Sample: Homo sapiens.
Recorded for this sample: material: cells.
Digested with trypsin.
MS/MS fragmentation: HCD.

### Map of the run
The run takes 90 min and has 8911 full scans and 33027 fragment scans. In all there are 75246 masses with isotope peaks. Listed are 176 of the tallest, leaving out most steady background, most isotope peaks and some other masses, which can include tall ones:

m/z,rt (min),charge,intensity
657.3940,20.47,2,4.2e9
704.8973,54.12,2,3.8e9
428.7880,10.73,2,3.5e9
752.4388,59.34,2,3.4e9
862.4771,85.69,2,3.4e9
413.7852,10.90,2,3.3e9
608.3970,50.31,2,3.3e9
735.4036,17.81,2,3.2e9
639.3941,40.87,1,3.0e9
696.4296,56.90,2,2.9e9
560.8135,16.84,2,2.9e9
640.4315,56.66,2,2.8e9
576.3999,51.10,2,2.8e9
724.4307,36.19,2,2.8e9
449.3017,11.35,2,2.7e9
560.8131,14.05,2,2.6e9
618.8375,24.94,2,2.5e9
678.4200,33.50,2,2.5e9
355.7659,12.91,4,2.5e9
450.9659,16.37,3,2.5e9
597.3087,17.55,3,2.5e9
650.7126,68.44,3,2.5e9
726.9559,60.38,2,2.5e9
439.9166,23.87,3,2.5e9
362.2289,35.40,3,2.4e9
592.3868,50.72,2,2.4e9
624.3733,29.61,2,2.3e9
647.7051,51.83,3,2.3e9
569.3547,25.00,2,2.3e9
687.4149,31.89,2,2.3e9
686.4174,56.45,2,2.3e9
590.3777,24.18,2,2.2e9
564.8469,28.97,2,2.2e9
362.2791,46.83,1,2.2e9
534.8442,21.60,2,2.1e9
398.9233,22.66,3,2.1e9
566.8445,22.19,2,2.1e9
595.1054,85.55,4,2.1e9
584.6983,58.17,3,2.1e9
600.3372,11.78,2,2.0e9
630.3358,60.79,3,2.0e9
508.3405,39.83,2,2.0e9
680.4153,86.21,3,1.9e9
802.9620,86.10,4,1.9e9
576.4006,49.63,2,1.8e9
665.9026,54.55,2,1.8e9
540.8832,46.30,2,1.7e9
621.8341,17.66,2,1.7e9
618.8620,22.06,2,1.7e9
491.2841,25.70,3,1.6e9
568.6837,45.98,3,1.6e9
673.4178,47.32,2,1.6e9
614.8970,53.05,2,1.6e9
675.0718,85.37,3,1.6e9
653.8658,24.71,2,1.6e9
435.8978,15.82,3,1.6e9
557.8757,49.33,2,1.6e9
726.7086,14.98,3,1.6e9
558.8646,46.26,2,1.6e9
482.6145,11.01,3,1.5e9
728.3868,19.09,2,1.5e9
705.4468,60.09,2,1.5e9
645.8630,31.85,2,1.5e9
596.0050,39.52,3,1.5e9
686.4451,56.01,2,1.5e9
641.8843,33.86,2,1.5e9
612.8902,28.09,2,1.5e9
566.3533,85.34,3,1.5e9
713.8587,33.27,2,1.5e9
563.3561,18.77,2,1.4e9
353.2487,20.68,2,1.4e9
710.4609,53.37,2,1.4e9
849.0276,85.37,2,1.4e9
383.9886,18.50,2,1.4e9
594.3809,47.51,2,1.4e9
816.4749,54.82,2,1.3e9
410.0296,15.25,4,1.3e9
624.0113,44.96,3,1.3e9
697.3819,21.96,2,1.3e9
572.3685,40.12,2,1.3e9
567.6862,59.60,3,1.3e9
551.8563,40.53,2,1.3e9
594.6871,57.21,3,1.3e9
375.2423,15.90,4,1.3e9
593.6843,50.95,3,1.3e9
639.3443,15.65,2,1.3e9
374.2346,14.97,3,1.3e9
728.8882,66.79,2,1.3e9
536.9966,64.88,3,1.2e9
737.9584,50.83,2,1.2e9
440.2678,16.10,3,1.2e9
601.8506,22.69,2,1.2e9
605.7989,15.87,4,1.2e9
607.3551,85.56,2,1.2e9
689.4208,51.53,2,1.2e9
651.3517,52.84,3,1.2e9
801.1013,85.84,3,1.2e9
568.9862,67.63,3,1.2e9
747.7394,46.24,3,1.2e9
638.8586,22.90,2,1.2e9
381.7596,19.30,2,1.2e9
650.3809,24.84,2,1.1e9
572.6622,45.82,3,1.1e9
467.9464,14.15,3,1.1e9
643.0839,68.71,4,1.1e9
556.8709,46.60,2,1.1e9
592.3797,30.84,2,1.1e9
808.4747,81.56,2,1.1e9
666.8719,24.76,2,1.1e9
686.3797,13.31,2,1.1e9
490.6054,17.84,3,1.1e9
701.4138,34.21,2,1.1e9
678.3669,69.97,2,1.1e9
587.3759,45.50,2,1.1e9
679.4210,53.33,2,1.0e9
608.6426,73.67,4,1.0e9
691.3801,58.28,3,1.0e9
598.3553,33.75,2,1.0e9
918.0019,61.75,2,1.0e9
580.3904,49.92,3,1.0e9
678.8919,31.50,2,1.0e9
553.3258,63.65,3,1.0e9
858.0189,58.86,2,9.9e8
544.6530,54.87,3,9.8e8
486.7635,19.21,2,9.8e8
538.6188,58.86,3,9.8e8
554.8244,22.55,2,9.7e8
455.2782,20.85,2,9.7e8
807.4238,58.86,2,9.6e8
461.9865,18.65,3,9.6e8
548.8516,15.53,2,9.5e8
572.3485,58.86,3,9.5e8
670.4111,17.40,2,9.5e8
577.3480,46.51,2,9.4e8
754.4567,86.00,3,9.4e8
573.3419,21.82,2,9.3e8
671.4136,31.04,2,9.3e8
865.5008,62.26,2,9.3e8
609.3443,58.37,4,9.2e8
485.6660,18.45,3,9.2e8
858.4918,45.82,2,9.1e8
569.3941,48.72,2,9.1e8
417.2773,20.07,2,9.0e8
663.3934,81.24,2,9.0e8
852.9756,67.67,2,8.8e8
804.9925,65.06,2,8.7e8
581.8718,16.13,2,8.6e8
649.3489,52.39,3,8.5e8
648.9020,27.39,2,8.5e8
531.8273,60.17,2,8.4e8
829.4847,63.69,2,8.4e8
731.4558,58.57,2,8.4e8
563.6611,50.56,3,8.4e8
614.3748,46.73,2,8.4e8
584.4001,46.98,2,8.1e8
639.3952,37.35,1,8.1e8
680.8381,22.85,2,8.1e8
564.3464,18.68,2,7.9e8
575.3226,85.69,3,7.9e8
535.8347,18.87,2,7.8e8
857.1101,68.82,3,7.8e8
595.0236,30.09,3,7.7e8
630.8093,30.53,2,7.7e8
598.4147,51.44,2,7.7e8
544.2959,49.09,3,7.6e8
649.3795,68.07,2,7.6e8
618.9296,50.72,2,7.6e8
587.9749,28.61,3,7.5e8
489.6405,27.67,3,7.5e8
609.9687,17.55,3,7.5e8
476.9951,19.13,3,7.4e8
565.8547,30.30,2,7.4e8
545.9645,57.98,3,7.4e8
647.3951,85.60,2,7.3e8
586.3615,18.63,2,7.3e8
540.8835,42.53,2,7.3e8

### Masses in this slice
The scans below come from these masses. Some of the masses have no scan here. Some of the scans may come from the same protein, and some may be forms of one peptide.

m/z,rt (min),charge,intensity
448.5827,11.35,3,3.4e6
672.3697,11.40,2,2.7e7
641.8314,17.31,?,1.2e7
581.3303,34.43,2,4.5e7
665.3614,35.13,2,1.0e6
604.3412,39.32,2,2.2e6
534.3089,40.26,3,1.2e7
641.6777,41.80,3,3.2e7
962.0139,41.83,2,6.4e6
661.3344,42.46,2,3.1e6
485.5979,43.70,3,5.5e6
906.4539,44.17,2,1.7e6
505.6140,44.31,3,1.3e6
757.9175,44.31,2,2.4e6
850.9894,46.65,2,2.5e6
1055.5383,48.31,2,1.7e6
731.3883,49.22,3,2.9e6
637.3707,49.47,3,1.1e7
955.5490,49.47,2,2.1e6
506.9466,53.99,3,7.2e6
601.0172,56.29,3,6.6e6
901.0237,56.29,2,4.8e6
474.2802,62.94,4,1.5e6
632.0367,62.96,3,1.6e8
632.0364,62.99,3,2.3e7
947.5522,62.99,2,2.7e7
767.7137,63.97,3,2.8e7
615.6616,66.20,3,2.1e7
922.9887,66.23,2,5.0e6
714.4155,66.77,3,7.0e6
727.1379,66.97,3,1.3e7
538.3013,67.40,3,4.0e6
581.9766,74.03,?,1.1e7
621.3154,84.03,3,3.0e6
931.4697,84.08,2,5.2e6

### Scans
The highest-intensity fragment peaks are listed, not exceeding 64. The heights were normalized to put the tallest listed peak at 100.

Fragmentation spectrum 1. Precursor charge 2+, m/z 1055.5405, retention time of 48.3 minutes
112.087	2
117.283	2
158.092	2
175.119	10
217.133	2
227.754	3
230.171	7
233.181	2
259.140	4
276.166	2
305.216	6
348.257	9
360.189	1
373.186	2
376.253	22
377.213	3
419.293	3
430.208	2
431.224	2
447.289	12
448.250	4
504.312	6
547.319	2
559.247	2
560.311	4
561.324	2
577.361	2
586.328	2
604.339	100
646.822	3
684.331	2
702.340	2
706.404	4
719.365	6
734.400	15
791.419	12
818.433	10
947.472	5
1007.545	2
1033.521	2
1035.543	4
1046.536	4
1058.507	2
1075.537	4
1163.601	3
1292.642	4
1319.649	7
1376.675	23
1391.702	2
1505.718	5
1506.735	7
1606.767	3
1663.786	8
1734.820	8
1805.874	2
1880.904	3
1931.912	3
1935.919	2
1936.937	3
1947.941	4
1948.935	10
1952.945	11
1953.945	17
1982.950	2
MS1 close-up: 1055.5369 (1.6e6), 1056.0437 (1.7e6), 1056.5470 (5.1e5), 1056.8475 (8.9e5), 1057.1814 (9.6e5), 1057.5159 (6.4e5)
Top candidate: [+304.2071]-AAGTEGPFQEVDGVATTR (0.99)
Source protein: Receptor-type tyrosine-protein phosphatase F (PTPRF, P10586)
Fragment assignments: 175.119 = y1 | 276.166 = y2 | 377.213 = y3 | 448.250 = y4 | 547.319 = y5 | 604.339 = y6 | 719.365 = y7 | 818.433 = y8 | 947.472 = y9 | 1075.537 = y10 | 1319.649 = y12 | 1376.675 = y13 | 1505.718 = y14 | 1606.767 = y15 | 1663.786 = y16 | 1734.820 = y17 | 376.253 = b1 | 447.289 = b2 | 504.312 = b3 | 734.400 = b5 | 791.419 = b6 | 1035.543 = b8 | 1163.601 = b9 | 1292.642 = b10 | 1391.702 = b11 | 1506.735 = b12 | 158.092 = y1-17 | 259.140 = y2-17 | 360.189 = y3-17 | 431.224 = y4-17 | 586.328 = y6-18 | 702.340 = y7-17 | 1058.507 = y10-17 | 348.257 = a1 | 419.293 = a2 | 706.404 = a5 | 1007.545 = a8 | 1046.536 = prec-18(2+) | 373.186 = internal PFQ | 430.208 = internal GPFQ | 112.087 = imm(R-17) | 305.216 = whole tag

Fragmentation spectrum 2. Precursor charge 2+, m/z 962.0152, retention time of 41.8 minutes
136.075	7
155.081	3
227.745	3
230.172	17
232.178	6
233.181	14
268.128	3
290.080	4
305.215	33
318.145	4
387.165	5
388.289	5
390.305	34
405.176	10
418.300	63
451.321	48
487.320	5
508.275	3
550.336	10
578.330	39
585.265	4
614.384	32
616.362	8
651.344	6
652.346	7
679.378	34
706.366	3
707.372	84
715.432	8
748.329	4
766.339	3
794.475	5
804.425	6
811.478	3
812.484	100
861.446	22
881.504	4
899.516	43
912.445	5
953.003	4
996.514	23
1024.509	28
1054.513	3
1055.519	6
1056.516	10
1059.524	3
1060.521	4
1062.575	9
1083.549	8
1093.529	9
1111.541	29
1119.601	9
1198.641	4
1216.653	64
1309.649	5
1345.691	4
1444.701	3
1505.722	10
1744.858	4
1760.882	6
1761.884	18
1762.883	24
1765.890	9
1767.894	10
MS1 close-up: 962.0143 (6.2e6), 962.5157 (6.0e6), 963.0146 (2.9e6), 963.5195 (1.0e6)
Top candidate: [+304.2071]-IC[+57.0215]EPGYSPTYK[+304.2071] (0.99)
Source protein: Cathepsin B (CTSB, P07858)
Fragment assignments: 451.321 = y1 | 614.384 = y2 | 715.432 = y3 | 812.484 = y4 | 899.516 = y5 | 1062.575 = y6 | 1119.601 = y7 | 1216.653 = y8 | 1345.691 = y9 | 1505.722 = y10 | 418.300 = b1 | 578.330 = b2 | 707.372 = b3 | 804.425 = b4 | 861.446 = b5 | 1024.509 = b6 | 1111.541 = b7 | 1309.649 = b9 | 794.475 = y4-18 | 881.504 = y5-18 | 1198.641 = y8-18 | 1093.529 = b7-18 | 390.305 = a1 | 550.336 = a2 | 679.378 = a3 | 996.514 = a6 | 1083.549 = a7 | 953.003 = prec-18(2+) | 155.081 = internal PG | 290.080 = internal C[+57.0215]E | 318.145 = internal PGY | 405.176 = internal PGYS | 136.075 = imm(Y) | 305.215 = whole tag

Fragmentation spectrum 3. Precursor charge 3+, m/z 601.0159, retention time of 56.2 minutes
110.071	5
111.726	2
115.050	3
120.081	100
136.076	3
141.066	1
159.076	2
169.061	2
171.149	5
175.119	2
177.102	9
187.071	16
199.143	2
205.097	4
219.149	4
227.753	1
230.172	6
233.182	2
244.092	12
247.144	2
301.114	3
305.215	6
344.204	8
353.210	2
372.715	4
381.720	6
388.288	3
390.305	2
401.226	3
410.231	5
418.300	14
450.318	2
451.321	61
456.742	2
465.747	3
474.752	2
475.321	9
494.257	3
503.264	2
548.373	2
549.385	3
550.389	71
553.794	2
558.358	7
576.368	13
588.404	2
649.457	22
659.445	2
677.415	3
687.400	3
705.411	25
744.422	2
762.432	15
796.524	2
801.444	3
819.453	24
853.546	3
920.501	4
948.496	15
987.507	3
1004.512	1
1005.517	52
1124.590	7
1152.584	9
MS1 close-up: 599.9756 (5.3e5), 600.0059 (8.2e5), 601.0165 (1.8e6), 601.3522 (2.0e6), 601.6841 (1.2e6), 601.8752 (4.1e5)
Top candidate: [+304.2071]-LGTEGGEGFVVK[+304.2071] (0.99)
Source protein: Heterogeneous nuclear ribonucleoprotein H (HNRNPH1, P31943)
Fragment assignments: 451.321 = y1 | 550.389 = y2 | 649.457 = y3 | 796.524 = y4 | 853.546 = y5 | 418.300 = b1 | 475.321 = b2 | 576.368 = b3 | 705.411 = b4 | 762.432 = b5 | 819.453 = b6 | 948.496 = b7 | 1005.517 = b8 | 1152.584 = b9 | 558.358 = b3-18 | 687.400 = b4-18 | 744.422 = b5-18 | 801.444 = b6-18 | 987.507 = b8-18 | 390.305 = a1 | 548.373 = a3 | 677.415 = a4 | 920.501 = a7 | 1124.590 = a9 | 115.050 = internal GG | 141.066 = internal GT-18 | 159.076 = internal GT | 169.061 = internal EG-18 | 171.149 = internal VV-28 | 177.102 = internal GF-28 | 187.071 = internal EG | 199.143 = internal VV | 205.097 = internal GF | 219.149 = internal FV-28 | 244.092 = internal EGG | 247.144 = internal FV | 301.114 = internal GGEG | 120.081 = imm(F) | 305.215 = whole tag

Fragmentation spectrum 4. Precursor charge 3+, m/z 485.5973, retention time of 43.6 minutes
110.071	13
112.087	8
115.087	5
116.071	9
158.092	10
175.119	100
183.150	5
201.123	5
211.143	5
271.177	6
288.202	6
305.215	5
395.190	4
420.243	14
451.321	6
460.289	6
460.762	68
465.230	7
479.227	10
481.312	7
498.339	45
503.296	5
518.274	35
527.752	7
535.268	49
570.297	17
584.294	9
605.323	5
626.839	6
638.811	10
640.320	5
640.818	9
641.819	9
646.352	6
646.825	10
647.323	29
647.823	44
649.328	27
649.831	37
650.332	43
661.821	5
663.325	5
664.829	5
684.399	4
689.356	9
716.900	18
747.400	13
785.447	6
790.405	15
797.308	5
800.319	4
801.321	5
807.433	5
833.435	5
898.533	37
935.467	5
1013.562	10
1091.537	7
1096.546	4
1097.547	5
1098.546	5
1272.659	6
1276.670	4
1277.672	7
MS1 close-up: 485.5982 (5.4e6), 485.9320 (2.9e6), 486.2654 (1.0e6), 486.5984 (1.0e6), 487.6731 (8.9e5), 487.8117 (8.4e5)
Top candidate: [+304.2071]-DDITGEPLIR plus a sodium ion in place of a proton (+21.982 Da), site not determined (0.90)
Source protein: Adenylate kinase 2, mitochondrial (AK2, P54819)
Fragment assignments: 175.119 = y1 | 288.202 = y2 | 498.339 = y4 | 807.433 = y7 | 460.762 = y8(2+) | 518.274 = y9(2+) | 420.243 = b1 | 535.268 = b2 | 158.092 = y1-17 | 271.177 = y2-17 | 481.312 = y4-17 | 689.356 = y6-17 | 790.405 = y7-17 | 183.150 = internal PL-28 | 211.143 = internal PL | 112.087 = imm(R-17) | 305.215 = whole tag

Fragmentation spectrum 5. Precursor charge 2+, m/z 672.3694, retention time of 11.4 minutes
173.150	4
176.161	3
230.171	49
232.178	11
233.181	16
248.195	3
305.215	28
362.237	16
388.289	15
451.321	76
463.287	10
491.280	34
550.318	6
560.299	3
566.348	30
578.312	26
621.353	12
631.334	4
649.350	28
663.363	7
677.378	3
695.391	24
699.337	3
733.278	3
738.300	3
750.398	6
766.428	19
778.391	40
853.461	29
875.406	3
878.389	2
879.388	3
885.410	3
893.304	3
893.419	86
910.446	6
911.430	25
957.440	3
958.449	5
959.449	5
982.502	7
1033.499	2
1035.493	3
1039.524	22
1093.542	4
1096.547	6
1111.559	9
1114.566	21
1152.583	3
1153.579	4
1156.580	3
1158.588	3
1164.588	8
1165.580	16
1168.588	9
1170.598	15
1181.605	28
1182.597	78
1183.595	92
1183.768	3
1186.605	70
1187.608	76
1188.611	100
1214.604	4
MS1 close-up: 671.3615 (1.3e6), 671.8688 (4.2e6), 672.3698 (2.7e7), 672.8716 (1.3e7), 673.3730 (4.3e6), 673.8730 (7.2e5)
Top candidate: [+304.2071]-GESAEDK[+304.2071] (0.99)
Source protein: Hepatoma-derived growth factor-related protein 2 (HDGFL2, Q7Z4V5)
Fragment assignments: 451.321 = y1 | 566.348 = y2 | 695.391 = y3 | 766.428 = y4 | 853.461 = y5 | 982.502 = y6 | 362.237 = b1 | 491.280 = b2 | 578.312 = b3 | 649.350 = b4 | 778.391 = b5 | 893.419 = b6 | 677.378 = y3-18 | 560.299 = b3-18 | 631.334 = b4-18 | 875.406 = b6-18 | 463.287 = a2 | 550.318 = a3 | 621.353 = a4 | 750.398 = a5 | 663.363 = prec-18(2+) | 305.215 = whole tag

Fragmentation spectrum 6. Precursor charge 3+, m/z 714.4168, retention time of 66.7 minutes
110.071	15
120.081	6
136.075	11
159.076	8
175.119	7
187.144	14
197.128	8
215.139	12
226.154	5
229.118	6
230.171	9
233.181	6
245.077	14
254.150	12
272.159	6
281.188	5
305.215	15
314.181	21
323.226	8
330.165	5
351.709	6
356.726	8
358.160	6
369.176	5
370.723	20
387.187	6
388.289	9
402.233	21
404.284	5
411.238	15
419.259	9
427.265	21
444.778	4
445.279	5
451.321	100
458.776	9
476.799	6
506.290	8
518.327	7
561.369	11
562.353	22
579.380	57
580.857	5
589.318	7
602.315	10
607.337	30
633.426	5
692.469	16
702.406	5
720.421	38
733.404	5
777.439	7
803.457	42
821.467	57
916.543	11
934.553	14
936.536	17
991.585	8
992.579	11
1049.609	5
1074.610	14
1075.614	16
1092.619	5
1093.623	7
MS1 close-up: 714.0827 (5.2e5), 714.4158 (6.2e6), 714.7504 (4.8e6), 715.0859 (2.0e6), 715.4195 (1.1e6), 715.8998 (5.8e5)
Top candidate: [+304.2071]-NSTLTIGTIDEIQK[+304.2071] (0.99)
Source protein: DNA damage-binding protein 1 (DDB1, Q16531)
Fragment assignments: 451.321 = y1 | 579.380 = y2 | 692.469 = y3 | 936.536 = y5 | 1049.609 = y6 | 419.259 = b1 | 506.290 = b2 | 607.337 = b3 | 720.421 = b4 | 821.467 = b5 | 934.553 = b6 | 991.585 = b7 | 1092.619 = b8 | 561.369 = y2-18 | 562.353 = y2-17 | 589.318 = b3-18 | 702.406 = b4-18 | 803.457 = b5-18 | 916.543 = b6-18 | 1074.610 = b8-18 | 159.076 = internal GT | 187.144 = internal TL-28 | 197.128 = internal TL-18 | 215.139 = internal TL | 229.118 = internal ID | 245.077 = internal DE | 254.150 = internal TIG-18 | 272.159 = internal TIG | 330.165 = internal TID | 358.160 = internal IDE | 387.187 = internal GTID | 305.215 = whole tag | 1075.614 = b8-18 iso1 | 1093.623 = b8 iso1

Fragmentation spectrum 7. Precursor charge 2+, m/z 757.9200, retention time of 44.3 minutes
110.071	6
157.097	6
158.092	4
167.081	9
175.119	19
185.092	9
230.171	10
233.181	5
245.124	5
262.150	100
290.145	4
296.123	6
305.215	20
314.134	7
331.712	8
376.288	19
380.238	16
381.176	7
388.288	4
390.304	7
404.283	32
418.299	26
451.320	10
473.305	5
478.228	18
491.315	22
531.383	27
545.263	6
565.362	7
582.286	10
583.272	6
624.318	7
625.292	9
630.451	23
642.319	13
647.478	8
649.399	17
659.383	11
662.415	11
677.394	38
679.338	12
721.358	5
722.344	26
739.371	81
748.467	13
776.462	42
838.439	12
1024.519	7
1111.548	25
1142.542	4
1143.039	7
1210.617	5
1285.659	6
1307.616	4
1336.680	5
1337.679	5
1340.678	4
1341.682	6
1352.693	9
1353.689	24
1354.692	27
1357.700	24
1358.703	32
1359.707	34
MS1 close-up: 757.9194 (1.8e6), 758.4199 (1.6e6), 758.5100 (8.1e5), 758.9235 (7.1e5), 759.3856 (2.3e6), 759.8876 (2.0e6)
Top candidate: [+304.2071]-VSWVPPPADSR (0.99)
Source protein: Receptor-type tyrosine-protein phosphatase F (PTPRF, P10586)
Fragment assignments: 175.119 = y1 | 262.150 = y2 | 545.263 = y5 | 642.319 = y6 | 739.371 = y7 | 838.439 = y8 | 1024.519 = y9 | 1111.548 = y10 | 404.283 = b1 | 491.315 = b2 | 677.394 = b3 | 776.462 = b4 | 158.092 = y1-17 | 245.124 = y2-17 | 625.292 = y6-17 | 721.358 = y7-18 | 722.344 = y7-17 | 473.305 = b2-18 | 659.383 = b3-18 | 376.288 = a1 | 649.399 = a3 | 748.467 = a4 | 381.176 = internal PPAD | 478.228 = internal PPPAD | 305.215 = whole tag

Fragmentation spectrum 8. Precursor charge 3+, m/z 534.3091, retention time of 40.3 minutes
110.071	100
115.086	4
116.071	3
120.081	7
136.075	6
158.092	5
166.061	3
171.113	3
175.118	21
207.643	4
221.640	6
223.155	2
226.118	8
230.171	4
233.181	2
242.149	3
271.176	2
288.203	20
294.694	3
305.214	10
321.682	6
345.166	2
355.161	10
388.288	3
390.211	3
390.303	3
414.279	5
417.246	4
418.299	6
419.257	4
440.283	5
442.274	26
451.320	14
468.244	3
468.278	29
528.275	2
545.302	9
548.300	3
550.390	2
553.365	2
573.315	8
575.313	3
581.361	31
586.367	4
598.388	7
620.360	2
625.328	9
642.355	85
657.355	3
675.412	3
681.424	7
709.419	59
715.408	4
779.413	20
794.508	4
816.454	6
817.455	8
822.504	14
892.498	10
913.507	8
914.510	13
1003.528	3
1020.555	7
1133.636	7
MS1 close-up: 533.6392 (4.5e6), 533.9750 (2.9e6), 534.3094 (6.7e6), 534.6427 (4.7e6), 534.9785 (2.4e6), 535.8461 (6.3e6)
Top candidate: [+304.2071]-YLQIHPQELR (0.99)
Source protein: DNA damage-binding protein 1 (DDB1, Q16531)
Fragment assignments: 175.118 = y1 | 288.203 = y2 | 417.246 = y3 | 545.302 = y4 | 642.355 = y5 | 321.682 = y5(2+) | 779.413 = y6 | 390.211 = y6(2+) | 892.498 = y7 | 1020.555 = y8 | 1133.636 = y9 | 468.278 = b1 | 581.361 = b2 | 709.419 = b3 | 822.504 = b4 | 657.355 = b8(2+) | 158.092 = y1-17 | 271.176 = y2-17 | 528.275 = y4-17 | 625.328 = y5-17 | 1003.528 = y8-17 | 440.283 = a1 | 553.365 = a2 | 681.424 = a3 | 794.508 = a4 | 226.118 = internal PQ | 242.149 = internal LQ | 355.161 = internal PQE | 468.244 = internal PQEL | 110.071 = imm(H) | 136.075 = imm(Y) | 305.214 = whole tag

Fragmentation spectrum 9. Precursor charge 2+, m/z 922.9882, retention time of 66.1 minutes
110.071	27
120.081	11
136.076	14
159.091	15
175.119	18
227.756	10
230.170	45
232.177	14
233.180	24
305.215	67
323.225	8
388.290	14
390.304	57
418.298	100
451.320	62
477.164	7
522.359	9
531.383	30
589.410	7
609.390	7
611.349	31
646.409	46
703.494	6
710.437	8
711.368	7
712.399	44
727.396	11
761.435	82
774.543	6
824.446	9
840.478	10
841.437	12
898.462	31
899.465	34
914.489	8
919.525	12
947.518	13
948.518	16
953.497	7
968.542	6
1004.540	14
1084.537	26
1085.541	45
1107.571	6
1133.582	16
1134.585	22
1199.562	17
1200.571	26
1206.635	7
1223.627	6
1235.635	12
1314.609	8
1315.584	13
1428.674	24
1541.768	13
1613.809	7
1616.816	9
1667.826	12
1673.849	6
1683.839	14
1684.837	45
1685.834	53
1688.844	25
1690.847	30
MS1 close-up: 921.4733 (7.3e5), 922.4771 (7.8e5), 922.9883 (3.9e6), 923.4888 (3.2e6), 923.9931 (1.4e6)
Top candidate: [+304.2071]-ILDDWGETC[+57.0215]K[+304.2071] (0.99)
Source protein: Mesencephalic astrocyte-derived neurotrophic factor (MANF, P55145)
Fragment assignments: 451.320 = y1 | 611.349 = y2 | 712.399 = y3 | 841.437 = y4 | 898.462 = y5 | 1084.537 = y6 | 1199.562 = y7 | 1314.609 = y8 | 418.298 = b1 | 531.383 = b2 | 646.409 = b3 | 761.435 = b4 | 947.518 = b5 | 1004.540 = b6 | 1133.582 = b7 | 390.304 = a1 | 919.525 = a5 | 159.091 = imm(W) | 305.215 = whole tag | 899.465 = y5 iso1 | 1134.585 = b7 iso1

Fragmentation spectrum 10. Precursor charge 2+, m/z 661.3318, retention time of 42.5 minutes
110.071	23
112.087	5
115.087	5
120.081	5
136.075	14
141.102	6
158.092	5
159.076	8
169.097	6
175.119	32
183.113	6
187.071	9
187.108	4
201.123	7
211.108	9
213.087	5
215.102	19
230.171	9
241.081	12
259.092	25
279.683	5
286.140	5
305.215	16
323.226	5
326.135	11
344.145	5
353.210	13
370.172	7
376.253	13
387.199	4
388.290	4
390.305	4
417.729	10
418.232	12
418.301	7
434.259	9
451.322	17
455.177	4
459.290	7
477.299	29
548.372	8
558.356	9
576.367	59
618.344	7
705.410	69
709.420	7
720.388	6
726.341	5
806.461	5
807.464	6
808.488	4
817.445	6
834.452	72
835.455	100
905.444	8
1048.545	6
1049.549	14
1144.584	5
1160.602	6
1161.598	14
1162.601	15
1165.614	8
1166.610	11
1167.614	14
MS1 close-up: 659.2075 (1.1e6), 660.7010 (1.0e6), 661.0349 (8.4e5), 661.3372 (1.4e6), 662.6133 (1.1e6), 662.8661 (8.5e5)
Top candidate: unassigned

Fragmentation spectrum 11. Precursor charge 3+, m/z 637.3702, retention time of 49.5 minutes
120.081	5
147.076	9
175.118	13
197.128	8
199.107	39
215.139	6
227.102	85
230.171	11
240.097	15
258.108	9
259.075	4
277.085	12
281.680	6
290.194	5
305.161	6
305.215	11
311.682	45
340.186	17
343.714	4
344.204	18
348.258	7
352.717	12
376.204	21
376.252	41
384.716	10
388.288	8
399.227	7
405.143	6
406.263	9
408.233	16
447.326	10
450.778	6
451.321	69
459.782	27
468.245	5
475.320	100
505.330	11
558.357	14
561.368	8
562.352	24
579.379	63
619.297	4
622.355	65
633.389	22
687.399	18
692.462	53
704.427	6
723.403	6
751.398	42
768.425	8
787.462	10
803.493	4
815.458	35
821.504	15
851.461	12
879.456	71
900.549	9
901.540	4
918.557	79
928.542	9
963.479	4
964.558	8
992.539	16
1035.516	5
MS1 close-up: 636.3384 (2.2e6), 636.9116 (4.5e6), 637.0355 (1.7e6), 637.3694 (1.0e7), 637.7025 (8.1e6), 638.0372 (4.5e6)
Top candidate: [+304.2071]-AVM[+15.9949]EQIPEIQK[+304.2071] (0.99)
Source protein: Exportin-5 (XPO5, Q9HAV4)
Fragment assignments: 451.321 = y1 | 579.379 = y2 | 290.194 = y2(2+) | 692.462 = y3 | 821.504 = y4 | 918.557 = y5 | 459.782 = y5(2+) | 376.252 = b1 | 475.320 = b2 | 622.355 = b3 | 751.398 = b4 | 879.456 = b5 | 992.539 = b6 | 561.368 = y2-18 | 562.352 = y2-17 | 281.680 = y2-17(2+) | 803.493 = y4-18 | 900.549 = y5-18 | 450.778 = y5-18(2+) | 558.357 = b3-64 | 687.399 = b4-64 | 815.458 = b5-64 | 928.542 = b6-64 | 348.258 = a1 | 447.326 = a2 | 723.403 = a4 | 851.461 = a5 | 199.107 = internal PE-28 | 227.102 = internal PE | 240.097 = internal EQ-18 | 258.108 = internal EQ | 259.075 = internal M[+15.9949]E-18 | 277.085 = internal M[+15.9949]E | 340.186 = internal IPE | 405.143 = internal M[+15.9949]EQ | 468.245 = internal EQIP | 305.215 = whole tag

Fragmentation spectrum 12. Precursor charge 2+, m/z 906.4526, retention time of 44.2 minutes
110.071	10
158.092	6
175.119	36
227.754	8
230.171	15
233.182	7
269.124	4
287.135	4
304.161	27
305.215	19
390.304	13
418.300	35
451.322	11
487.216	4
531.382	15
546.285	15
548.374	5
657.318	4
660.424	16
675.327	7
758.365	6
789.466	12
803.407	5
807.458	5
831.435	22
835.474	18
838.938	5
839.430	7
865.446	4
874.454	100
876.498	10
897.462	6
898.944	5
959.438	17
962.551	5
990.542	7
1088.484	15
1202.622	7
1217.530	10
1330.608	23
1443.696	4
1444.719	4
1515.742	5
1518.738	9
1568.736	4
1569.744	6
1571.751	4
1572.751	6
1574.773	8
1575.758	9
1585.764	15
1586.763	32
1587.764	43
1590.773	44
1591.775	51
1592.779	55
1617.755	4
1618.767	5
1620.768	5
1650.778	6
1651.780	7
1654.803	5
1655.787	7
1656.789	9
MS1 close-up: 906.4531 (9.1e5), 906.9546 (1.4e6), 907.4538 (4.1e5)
Top candidate: [+304.2071]-LLEESNM[+15.9949]ELEER (0.99)
Source protein: Kinesin-like protein KIF3A (KIF3A, Q9Y496)
Fragment assignments: 175.119 = y1 | 304.161 = y2 | 546.285 = y4 | 675.327 = y5 | 418.300 = b1 | 531.382 = b2 | 660.424 = b3 | 789.466 = b4 | 876.498 = b5 | 990.542 = b6 | 158.092 = y1-17 | 287.135 = y2-17 | 657.318 = y5-18 | 758.365 = y6-64 | 959.438 = y8-64 | 1088.484 = y9-64 | 1217.530 = y10-64 | 1330.608 = y11-64 | 1202.622 = b8-64 | 1620.768 = b11-17 | 390.304 = a1 | 962.551 = a6 | 874.454 = prec-64(2+) | 305.215 = whole tag

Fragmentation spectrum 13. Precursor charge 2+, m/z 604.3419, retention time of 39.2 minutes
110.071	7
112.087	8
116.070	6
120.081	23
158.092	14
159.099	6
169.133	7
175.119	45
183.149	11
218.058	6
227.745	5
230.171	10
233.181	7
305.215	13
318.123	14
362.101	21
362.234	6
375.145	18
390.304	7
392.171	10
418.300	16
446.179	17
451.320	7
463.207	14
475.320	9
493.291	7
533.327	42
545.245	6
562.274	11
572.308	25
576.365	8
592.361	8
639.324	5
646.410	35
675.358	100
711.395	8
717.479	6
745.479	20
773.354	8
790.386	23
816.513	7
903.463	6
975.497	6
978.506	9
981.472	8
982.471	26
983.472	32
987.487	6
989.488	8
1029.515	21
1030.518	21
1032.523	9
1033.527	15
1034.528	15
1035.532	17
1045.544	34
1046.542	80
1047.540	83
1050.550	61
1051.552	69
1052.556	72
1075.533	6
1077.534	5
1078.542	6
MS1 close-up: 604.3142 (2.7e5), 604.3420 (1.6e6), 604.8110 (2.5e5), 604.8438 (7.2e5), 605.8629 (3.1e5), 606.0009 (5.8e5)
Top candidate: [+304.2071]-LDIVAGC[+57.0215]R (0.99)
Source protein: Biogenesis of lysosome-related organelles complex 1 subunit 3 (BLOC1S3, Q6QNY0)
Fragment assignments: 175.119 = y1 | 392.171 = y3 | 463.207 = y4 | 562.274 = y5 | 675.358 = y6 | 790.386 = y7 | 418.300 = b1 | 533.327 = b2 | 646.410 = b3 | 745.479 = b4 | 816.513 = b5 | 158.092 = y1-17 | 318.123 = y2-17 | 375.145 = y3-17 | 446.179 = y4-17 | 545.245 = y5-17 | 773.354 = y7-17 | 390.304 = a1 | 717.479 = a4 | 112.087 = imm(R-17) | 305.215 = whole tag

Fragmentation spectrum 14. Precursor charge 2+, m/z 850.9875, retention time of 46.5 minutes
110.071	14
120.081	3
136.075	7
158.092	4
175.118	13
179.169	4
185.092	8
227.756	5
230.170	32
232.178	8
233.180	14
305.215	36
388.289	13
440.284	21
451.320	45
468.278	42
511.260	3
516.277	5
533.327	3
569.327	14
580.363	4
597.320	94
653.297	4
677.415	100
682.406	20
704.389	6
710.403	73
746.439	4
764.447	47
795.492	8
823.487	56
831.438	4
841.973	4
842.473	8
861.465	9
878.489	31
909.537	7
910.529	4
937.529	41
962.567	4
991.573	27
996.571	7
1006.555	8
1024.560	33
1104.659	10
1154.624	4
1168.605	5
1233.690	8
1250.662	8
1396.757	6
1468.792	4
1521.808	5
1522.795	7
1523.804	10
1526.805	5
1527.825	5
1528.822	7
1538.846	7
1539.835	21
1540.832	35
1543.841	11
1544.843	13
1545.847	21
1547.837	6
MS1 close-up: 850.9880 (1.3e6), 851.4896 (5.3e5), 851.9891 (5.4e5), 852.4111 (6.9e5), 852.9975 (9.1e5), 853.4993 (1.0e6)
Top candidate: [+304.2071]-YEILNSPEK[+304.2071] (0.99)
Source protein: 14-3-3 protein zeta/delta (YWHAZ, P63104) (or a close relative)
Fragment assignments: 451.320 = y1 | 580.363 = y2 | 677.415 = y3 | 764.447 = y4 | 878.489 = y5 | 991.573 = y6 | 1104.659 = y7 | 1233.690 = y8 | 468.278 = b1 | 597.320 = b2 | 710.403 = b3 | 823.487 = b4 | 937.529 = b5 | 1024.560 = b6 | 1250.662 = b8 | 746.439 = y4-18 | 861.465 = y5-17 | 1006.555 = b6-18 | 440.284 = a1 | 569.327 = a2 | 682.406 = a3 | 795.492 = a4 | 909.537 = a5 | 996.571 = a6 | 842.473 = prec-17(2+) | 185.092 = internal SP | 136.075 = imm(Y) | 305.215 = whole tag

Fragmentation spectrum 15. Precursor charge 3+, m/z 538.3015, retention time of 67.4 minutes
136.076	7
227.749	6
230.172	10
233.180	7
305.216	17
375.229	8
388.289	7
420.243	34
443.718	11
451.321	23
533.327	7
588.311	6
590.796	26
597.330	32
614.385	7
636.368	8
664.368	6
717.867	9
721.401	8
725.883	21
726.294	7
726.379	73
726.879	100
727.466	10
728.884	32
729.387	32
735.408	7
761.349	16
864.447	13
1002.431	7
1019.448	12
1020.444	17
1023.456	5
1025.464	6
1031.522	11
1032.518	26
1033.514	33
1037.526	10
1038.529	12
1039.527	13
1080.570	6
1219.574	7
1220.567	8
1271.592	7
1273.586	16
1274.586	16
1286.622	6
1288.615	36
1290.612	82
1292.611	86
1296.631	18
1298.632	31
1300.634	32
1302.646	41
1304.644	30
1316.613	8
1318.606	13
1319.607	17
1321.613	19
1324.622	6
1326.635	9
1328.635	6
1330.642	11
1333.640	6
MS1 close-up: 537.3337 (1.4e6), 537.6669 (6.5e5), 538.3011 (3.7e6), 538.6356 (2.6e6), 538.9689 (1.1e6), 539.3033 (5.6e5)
Top candidate: [+304.2071]-DIMAEIYK[+304.2071] with a sodium ion in place of a proton (+21.982 Da); the site is not settled (0.40)
Source protein: Cathepsin B (CTSB, P07858), if the peptide is right
Fragment assignments: 451.321 = y1 | 614.385 = y2 | 727.466 = y3 | 1080.570 = y6 | 597.330 = y7(2+) | 420.243 = b1 | 533.327 = b2 | 664.368 = b3 | 735.408 = b4 | 636.368 = a3 | 136.076 = imm(Y) | 305.216 = whole tag

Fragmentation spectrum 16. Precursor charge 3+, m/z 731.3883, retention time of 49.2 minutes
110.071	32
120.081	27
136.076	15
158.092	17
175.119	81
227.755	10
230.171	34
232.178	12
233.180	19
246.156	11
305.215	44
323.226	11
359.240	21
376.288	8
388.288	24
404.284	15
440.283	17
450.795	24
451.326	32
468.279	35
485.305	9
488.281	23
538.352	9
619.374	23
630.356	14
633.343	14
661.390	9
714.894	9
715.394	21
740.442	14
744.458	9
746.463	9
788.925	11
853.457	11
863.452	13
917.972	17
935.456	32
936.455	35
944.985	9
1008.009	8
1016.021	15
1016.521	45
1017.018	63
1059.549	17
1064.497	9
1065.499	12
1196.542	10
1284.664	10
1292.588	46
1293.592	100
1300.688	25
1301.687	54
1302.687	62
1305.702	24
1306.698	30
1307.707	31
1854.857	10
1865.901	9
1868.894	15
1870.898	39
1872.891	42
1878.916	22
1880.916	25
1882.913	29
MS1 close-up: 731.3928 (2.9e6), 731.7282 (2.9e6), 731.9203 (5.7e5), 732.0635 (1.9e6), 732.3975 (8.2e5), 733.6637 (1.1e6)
Top candidate: [+304.2071]-YK[+304.2071]PMEGNFEEIAR (0.90)
Source protein: DNA damage-binding protein 1 (DDB1, Q16531)
Fragment assignments: 175.119 = y1 | 246.156 = y2 | 359.240 = y3 | 488.281 = y4 | 935.456 = y8 | 1064.497 = y9 | 1292.588 = y11 | 468.279 = b1 | 450.795 = b2(2+) | 714.894 = b7(2+) | 158.092 = y1-17 | 440.283 = a1 | 120.081 = imm(F) | 136.076 = imm(Y) | 305.215 = whole tag | 936.455 = y8 iso1

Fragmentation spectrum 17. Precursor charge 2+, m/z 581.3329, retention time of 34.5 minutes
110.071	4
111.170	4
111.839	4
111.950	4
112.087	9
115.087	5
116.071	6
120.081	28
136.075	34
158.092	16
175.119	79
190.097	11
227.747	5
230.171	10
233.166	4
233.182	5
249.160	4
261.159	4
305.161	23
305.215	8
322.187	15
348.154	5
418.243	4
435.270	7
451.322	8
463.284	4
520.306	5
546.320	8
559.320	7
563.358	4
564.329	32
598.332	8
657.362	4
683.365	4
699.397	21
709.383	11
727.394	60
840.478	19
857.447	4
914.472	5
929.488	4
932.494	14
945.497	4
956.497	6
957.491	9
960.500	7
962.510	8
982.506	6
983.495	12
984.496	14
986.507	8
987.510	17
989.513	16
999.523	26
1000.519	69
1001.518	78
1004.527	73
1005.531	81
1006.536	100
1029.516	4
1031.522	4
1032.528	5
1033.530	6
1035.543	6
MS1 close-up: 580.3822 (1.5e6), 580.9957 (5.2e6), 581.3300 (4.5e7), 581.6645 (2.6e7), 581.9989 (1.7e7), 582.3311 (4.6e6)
Top candidate: [+304.2071]-GTTYIFR (0.99)
Source protein: Receptor-type tyrosine-protein phosphatase F (PTPRF, P10586)
Fragment assignments: 175.119 = y1 | 322.187 = y2 | 435.270 = y3 | 598.332 = y4 | 463.284 = b2 | 564.329 = b3 | 727.394 = b4 | 840.478 = b5 | 158.092 = y1-17 | 305.161 = y2-17 | 418.243 = y3-17 | 546.320 = b3-18 | 709.383 = b4-18 | 699.397 = a4 | 112.087 = imm(R-17) | 120.081 = imm(F) | 136.075 = imm(Y) | 305.215 = whole tag

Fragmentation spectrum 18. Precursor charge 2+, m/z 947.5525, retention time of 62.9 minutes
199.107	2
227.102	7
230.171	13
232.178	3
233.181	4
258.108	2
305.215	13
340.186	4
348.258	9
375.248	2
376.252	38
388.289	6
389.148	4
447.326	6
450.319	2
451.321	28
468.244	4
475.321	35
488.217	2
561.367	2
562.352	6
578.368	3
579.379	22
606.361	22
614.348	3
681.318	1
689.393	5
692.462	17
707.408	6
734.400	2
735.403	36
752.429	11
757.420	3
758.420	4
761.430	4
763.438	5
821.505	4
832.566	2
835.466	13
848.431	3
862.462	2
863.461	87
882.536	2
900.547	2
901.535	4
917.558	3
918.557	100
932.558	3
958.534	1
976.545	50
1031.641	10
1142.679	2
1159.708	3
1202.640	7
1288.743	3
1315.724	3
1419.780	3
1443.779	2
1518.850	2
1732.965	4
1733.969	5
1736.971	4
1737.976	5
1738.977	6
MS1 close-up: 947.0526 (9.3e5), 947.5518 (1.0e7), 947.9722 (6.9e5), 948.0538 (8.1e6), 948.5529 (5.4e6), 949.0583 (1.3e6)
Relative to scan 11, this peptide measures about 16.00 Da lighter. The peaks in common include that scan's b1, b2, y1, y2, y3, y4 and y5. Shifted by that mass: that scan's b3 to 606.361, b4 to 735.403, b5 to 863.461, b6 to 976.545.
Top candidate: [+304.2071]-AVMEQIPEIQK[+304.2071] (0.99)
Source protein: Exportin-5 (XPO5, Q9HAV4)
Fragment assignments: 451.321 = y1 | 579.379 = y2 | 692.462 = y3 | 821.505 = y4 | 918.557 = y5 | 1031.641 = y6 | 1159.708 = y7 | 1288.743 = y8 | 1419.780 = y9 | 1518.850 = y10 | 376.252 = b1 | 475.321 = b2 | 606.361 = b3 | 735.403 = b4 | 863.461 = b5 | 976.545 = b6 | 1202.640 = b8 | 1315.724 = b9 | 1443.779 = b10 | 561.367 = y2-18 | 562.352 = y2-17 | 900.547 = y5-18 | 901.535 = y5-17 | 1142.679 = y7-17 | 958.534 = b6-18 | 348.258 = a1 | 447.326 = a2 | 578.368 = a3 | 707.408 = a4 | 835.466 = a5 | 199.107 = internal PE-28 | 227.102 = internal PE | 258.108 = internal EQ | 340.186 = internal IPE | 389.148 = internal MEQ | 468.244 = internal EQIP | 488.217 = internal VMEQ | 305.215 = whole tag

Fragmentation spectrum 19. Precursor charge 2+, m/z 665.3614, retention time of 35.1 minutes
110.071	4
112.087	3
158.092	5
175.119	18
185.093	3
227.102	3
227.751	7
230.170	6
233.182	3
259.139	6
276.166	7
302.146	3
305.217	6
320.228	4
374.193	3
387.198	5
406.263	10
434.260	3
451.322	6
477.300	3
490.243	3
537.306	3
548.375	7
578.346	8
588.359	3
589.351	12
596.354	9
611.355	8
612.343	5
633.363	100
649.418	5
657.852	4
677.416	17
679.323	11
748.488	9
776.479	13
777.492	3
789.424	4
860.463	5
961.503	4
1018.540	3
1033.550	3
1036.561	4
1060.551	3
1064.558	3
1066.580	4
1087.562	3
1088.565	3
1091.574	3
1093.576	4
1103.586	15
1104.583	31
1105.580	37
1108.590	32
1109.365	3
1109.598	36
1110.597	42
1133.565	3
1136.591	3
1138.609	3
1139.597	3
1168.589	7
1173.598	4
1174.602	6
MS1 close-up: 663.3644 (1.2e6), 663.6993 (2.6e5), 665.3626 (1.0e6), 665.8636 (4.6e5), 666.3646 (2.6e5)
Top candidate: [+304.2071]-TATVVM[+15.9949]MTR (0.55) / [+304.2071]-TATVVMM[+15.9949]TR (0.40)
Source protein: Receptor-type tyrosine-protein phosphatase F (PTPRF, P10586)
Fragment assignments (top candidate): 175.119 = y1 | 276.166 = y2 | 406.263 = b1 | 477.300 = b2 | 578.346 = b3 | 677.416 = b4 | 776.479 = b5 | 158.092 = y1-17 | 259.139 = y2-17 | 490.243 = y4-64 | 789.424 = y7-64 | 860.463 = y8-64 | 649.418 = a4 | 748.488 = a5 | 633.363 = prec-64(2+) | 112.087 = imm(R-17) | 305.217 = whole tag

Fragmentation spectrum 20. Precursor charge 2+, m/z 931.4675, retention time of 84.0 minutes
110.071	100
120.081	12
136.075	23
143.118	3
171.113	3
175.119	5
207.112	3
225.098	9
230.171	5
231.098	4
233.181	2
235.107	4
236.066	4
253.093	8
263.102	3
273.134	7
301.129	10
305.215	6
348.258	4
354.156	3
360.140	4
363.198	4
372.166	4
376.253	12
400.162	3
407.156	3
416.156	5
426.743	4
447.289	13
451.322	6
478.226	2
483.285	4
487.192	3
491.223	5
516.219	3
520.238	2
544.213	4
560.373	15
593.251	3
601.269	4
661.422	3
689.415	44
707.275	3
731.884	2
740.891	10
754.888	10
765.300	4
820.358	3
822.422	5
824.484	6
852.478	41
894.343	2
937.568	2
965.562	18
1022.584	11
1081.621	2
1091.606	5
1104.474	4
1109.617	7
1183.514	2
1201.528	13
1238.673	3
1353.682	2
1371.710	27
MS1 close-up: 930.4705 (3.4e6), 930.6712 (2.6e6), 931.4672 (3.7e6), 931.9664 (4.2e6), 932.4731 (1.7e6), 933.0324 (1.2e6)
Top candidate: [+304.2071]-AALEYLGSFDHYAT (0.99)
Source protein: Receptor-type tyrosine-protein phosphatase F (PTPRF, P10586) (or a close relative)
Fragment assignments: 491.223 = y4 | 376.253 = b1 | 447.289 = b2 | 560.373 = b3 | 689.415 = b4 | 852.478 = b5 | 965.562 = b6 | 1022.584 = b7 | 1109.617 = b8 | 1371.710 = b10 | 754.888 = b11(2+) | 1091.606 = b8-18 | 1238.673 = b9-18 | 348.258 = a1 | 661.422 = a4 | 824.484 = a5 | 937.568 = a6 | 1081.621 = a8 | 143.118 = internal LG-28 | 171.113 = internal LG | 207.112 = internal SF-28 | 225.098 = internal DH-28 | 235.107 = internal SF | 253.093 = internal DH | 263.102 = internal FD | 273.134 = internal HY-28 | 301.129 = internal HY | 372.166 = internal HYA | 400.162 = internal FDH | 407.156 = internal GSFD | 416.156 = internal DHY | 487.192 = internal SFDH | 110.071 = imm(H) | 120.081 = imm(F) | 136.075 = imm(Y) | 305.215 = whole tag

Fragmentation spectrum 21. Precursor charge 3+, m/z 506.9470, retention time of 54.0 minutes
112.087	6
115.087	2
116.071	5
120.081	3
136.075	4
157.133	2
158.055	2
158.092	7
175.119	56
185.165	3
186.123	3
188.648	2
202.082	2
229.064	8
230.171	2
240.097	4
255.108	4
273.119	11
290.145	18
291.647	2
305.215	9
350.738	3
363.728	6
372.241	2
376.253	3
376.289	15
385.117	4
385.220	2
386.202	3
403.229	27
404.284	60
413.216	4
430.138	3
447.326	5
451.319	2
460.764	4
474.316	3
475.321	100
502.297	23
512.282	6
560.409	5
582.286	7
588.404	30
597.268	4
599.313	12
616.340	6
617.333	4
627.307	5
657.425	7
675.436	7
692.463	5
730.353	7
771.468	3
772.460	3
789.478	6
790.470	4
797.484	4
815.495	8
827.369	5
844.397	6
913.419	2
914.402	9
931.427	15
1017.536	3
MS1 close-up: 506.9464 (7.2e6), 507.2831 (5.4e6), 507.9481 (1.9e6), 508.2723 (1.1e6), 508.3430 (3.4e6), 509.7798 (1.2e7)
Top candidate: [+304.2071]-VALSNMN[-17.0265]VIDR (0.75)
Source protein: Puromycin-sensitive aminopeptidase (NPEPPS, P55786) (or a close relative), if the peptide is right
Fragment assignments: 175.119 = y1 | 290.145 = y2 | 403.229 = y3 | 502.297 = y4 | 599.313 = y5 | 730.353 = y6 | 844.397 = y7 | 931.427 = y8 | 404.284 = b1 | 475.321 = b2 | 588.404 = b3 | 675.436 = b4 | 789.478 = b5 | 1017.536 = b7 | 158.092 = y1-17 | 273.119 = y2-17 | 385.220 = y3-18 | 386.202 = y3-17 | 582.286 = y5-17 | 291.647 = y5-17(2+) | 827.369 = y7-17 | 913.419 = y8-18 | 914.402 = y8-17 | 657.425 = b4-18 | 771.468 = b5-18 | 376.289 = a1 | 447.326 = a2 | 560.409 = a3 | 202.082 = internal SN | 229.064 = internal MN[-17.0265] | 430.138 = internal SNMN[-17.0265] | 112.087 = imm(R-17) | 305.215 = whole tag

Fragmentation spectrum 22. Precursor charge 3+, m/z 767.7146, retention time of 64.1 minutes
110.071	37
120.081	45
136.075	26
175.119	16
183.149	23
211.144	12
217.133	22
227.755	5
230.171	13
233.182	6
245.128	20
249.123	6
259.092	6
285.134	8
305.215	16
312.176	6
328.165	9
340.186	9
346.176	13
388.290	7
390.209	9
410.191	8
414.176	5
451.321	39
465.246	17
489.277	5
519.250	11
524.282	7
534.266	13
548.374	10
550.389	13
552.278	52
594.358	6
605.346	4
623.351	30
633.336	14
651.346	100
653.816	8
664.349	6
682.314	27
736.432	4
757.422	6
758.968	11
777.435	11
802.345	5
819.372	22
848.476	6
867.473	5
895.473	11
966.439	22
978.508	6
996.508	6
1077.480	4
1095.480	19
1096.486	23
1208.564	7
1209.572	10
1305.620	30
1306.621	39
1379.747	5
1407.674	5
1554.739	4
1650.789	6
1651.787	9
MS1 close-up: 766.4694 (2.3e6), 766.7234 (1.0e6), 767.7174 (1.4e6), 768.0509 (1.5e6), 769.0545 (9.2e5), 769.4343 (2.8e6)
Top candidate: [+304.2071]-C[+57.0215]SVPFTPIEFHYENTR (0.99)
Source protein: Nuclear RNA export factor 1 (NXF1, Q9UBU9)
Fragment assignments: 175.119 = y1 | 390.209 = y3 | 519.250 = y4 | 682.314 = y5 | 819.372 = y6 | 410.191 = y6(2+) | 966.439 = y7 | 1095.480 = y8 | 1208.564 = y9 | 1305.620 = y10 | 1650.789 = y13 | 465.246 = b1 | 552.278 = b2 | 651.346 = b3 | 895.473 = b5 | 996.508 = b6 | 802.345 = y6-17 | 1077.480 = y8-18 | 534.266 = b2-18 | 633.336 = b3-18 | 978.508 = b6-18 | 524.282 = a2 | 623.351 = a3 | 867.473 = a5 | 183.149 = internal PI-28 | 211.144 = internal PI | 217.133 = internal PF-28 | 245.128 = internal PF | 249.123 = internal FT | 285.134 = internal FH | 328.165 = internal PFT-18 | 340.186 = internal PIE | 346.176 = internal PFT | 414.176 = internal EFH | 110.071 = imm(H) | 120.081 = imm(F) | 136.075 = imm(Y) | 305.215 = whole tag | 1096.486 = y8 iso1 | 1306.621 = y10 iso1 | 1651.787 = y13 iso1

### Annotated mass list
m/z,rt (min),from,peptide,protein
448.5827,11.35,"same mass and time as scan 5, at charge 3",[+304.2071]-GESAEDK[+304.2071],HDGFL2
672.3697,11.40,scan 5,[+304.2071]-GESAEDK[+304.2071],HDGFL2
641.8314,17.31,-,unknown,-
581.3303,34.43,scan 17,[+304.2071]-GTTYIFR,PTPRF
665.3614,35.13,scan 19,[+304.2071]-TATVVM[+15.9949]MTR (site uncertain),PTPRF
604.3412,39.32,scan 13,[+304.2071]-LDIVAGC[+57.0215]R,BLOC1S3
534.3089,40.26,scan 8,[+304.2071]-YLQIHPQELR,DDB1
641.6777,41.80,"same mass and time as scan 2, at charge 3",[+304.2071]-IC[+57.0215]EPGYSPTYK[+304.2071],CTSB
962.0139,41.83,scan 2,[+304.2071]-IC[+57.0215]EPGYSPTYK[+304.2071],CTSB
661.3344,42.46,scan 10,unknown,-
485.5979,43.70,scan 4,"[+304.2071]-DDITGEPLIR and a sodium ion in place of a proton (+21.982 Da), position not fixed by the fragments",AK2
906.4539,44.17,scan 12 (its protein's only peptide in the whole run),[+304.2071]-LLEESNM[+15.9949]ELEER,KIF3A (rests on one peptide)
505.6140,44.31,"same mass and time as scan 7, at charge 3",[+304.2071]-VSWVPPPADSR,PTPRF
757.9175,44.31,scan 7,[+304.2071]-VSWVPPPADSR,PTPRF
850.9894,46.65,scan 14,[+304.2071]-YEILNSPEK[+304.2071],YWHAZ (or a close relative)
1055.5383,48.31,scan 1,[+304.2071]-AAGTEGPFQEVDGVATTR,PTPRF
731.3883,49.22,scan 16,[+304.2071]-YK[+304.2071]PMEGNFEEIAR,DDB1
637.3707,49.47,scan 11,[+304.2071]-AVM[+15.9949]EQIPEIQK[+304.2071],XPO5
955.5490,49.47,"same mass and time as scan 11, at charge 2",[+304.2071]-AVM[+15.9949]EQIPEIQK[+304.2071],XPO5
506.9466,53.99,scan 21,[+304.2071]-VALSNMN[-17.0265]VIDR (uncertain),"NPEPPS (or a close relative), if the peptide is right"
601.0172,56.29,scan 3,[+304.2071]-LGTEGGEGFVVK[+304.2071],HNRNPH1
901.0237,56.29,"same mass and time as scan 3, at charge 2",[+304.2071]-LGTEGGEGFVVK[+304.2071],HNRNPH1
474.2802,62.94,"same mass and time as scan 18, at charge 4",[+304.2071]-AVMEQIPEIQK[+304.2071],XPO5
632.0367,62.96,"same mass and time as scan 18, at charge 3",[+304.2071]-AVMEQIPEIQK[+304.2071],XPO5
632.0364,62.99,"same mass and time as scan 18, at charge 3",[+304.2071]-AVMEQIPEIQK[+304.2071],XPO5
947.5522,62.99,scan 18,[+304.2071]-AVMEQIPEIQK[+304.2071],XPO5
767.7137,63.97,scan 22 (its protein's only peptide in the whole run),[+304.2071]-C[+57.0215]SVPFTPIEFHYENTR,NXF1 (rests on one peptide)
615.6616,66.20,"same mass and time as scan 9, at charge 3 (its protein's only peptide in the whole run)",[+304.2071]-ILDDWGETC[+57.0215]K[+304.2071],MANF (rests on one peptide)
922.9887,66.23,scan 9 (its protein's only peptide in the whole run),[+304.2071]-ILDDWGETC[+57.0215]K[+304.2071],MANF (rests on one peptide)
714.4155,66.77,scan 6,[+304.2071]-NSTLTIGTIDEIQK[+304.2071],DDB1
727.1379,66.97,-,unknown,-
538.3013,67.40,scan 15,"[+304.2071]-DIMAEIYK[+304.2071] plus a sodium ion in place of a proton (+21.982 Da), site not determined (only a guess)","CTSB, if the peptide is right"
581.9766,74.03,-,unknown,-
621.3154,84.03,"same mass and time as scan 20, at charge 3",[+304.2071]-AALEYLGSFDHYAT,PTPRF (or a close relative)
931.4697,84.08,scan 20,[+304.2071]-AALEYLGSFDHYAT,PTPRF (or a close relative)

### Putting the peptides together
- Scans 1, 7, 17, 19 and 20: 5 peptides of Receptor-type tyrosine-protein phosphatase F (PTPRF, P10586). These scans cover residues 356-373, 625-635, 885-891, 1443-1451 and 1894-1907 of its 1907 residues. 1 of the peptides could also come from a close relative.
- Scans 6, 8 and 16: 3 peptides of DNA damage-binding protein 1 (DDB1, Q16531). These scans cover residues 518-527, 696-709 and 935-947 of its 1140 residues.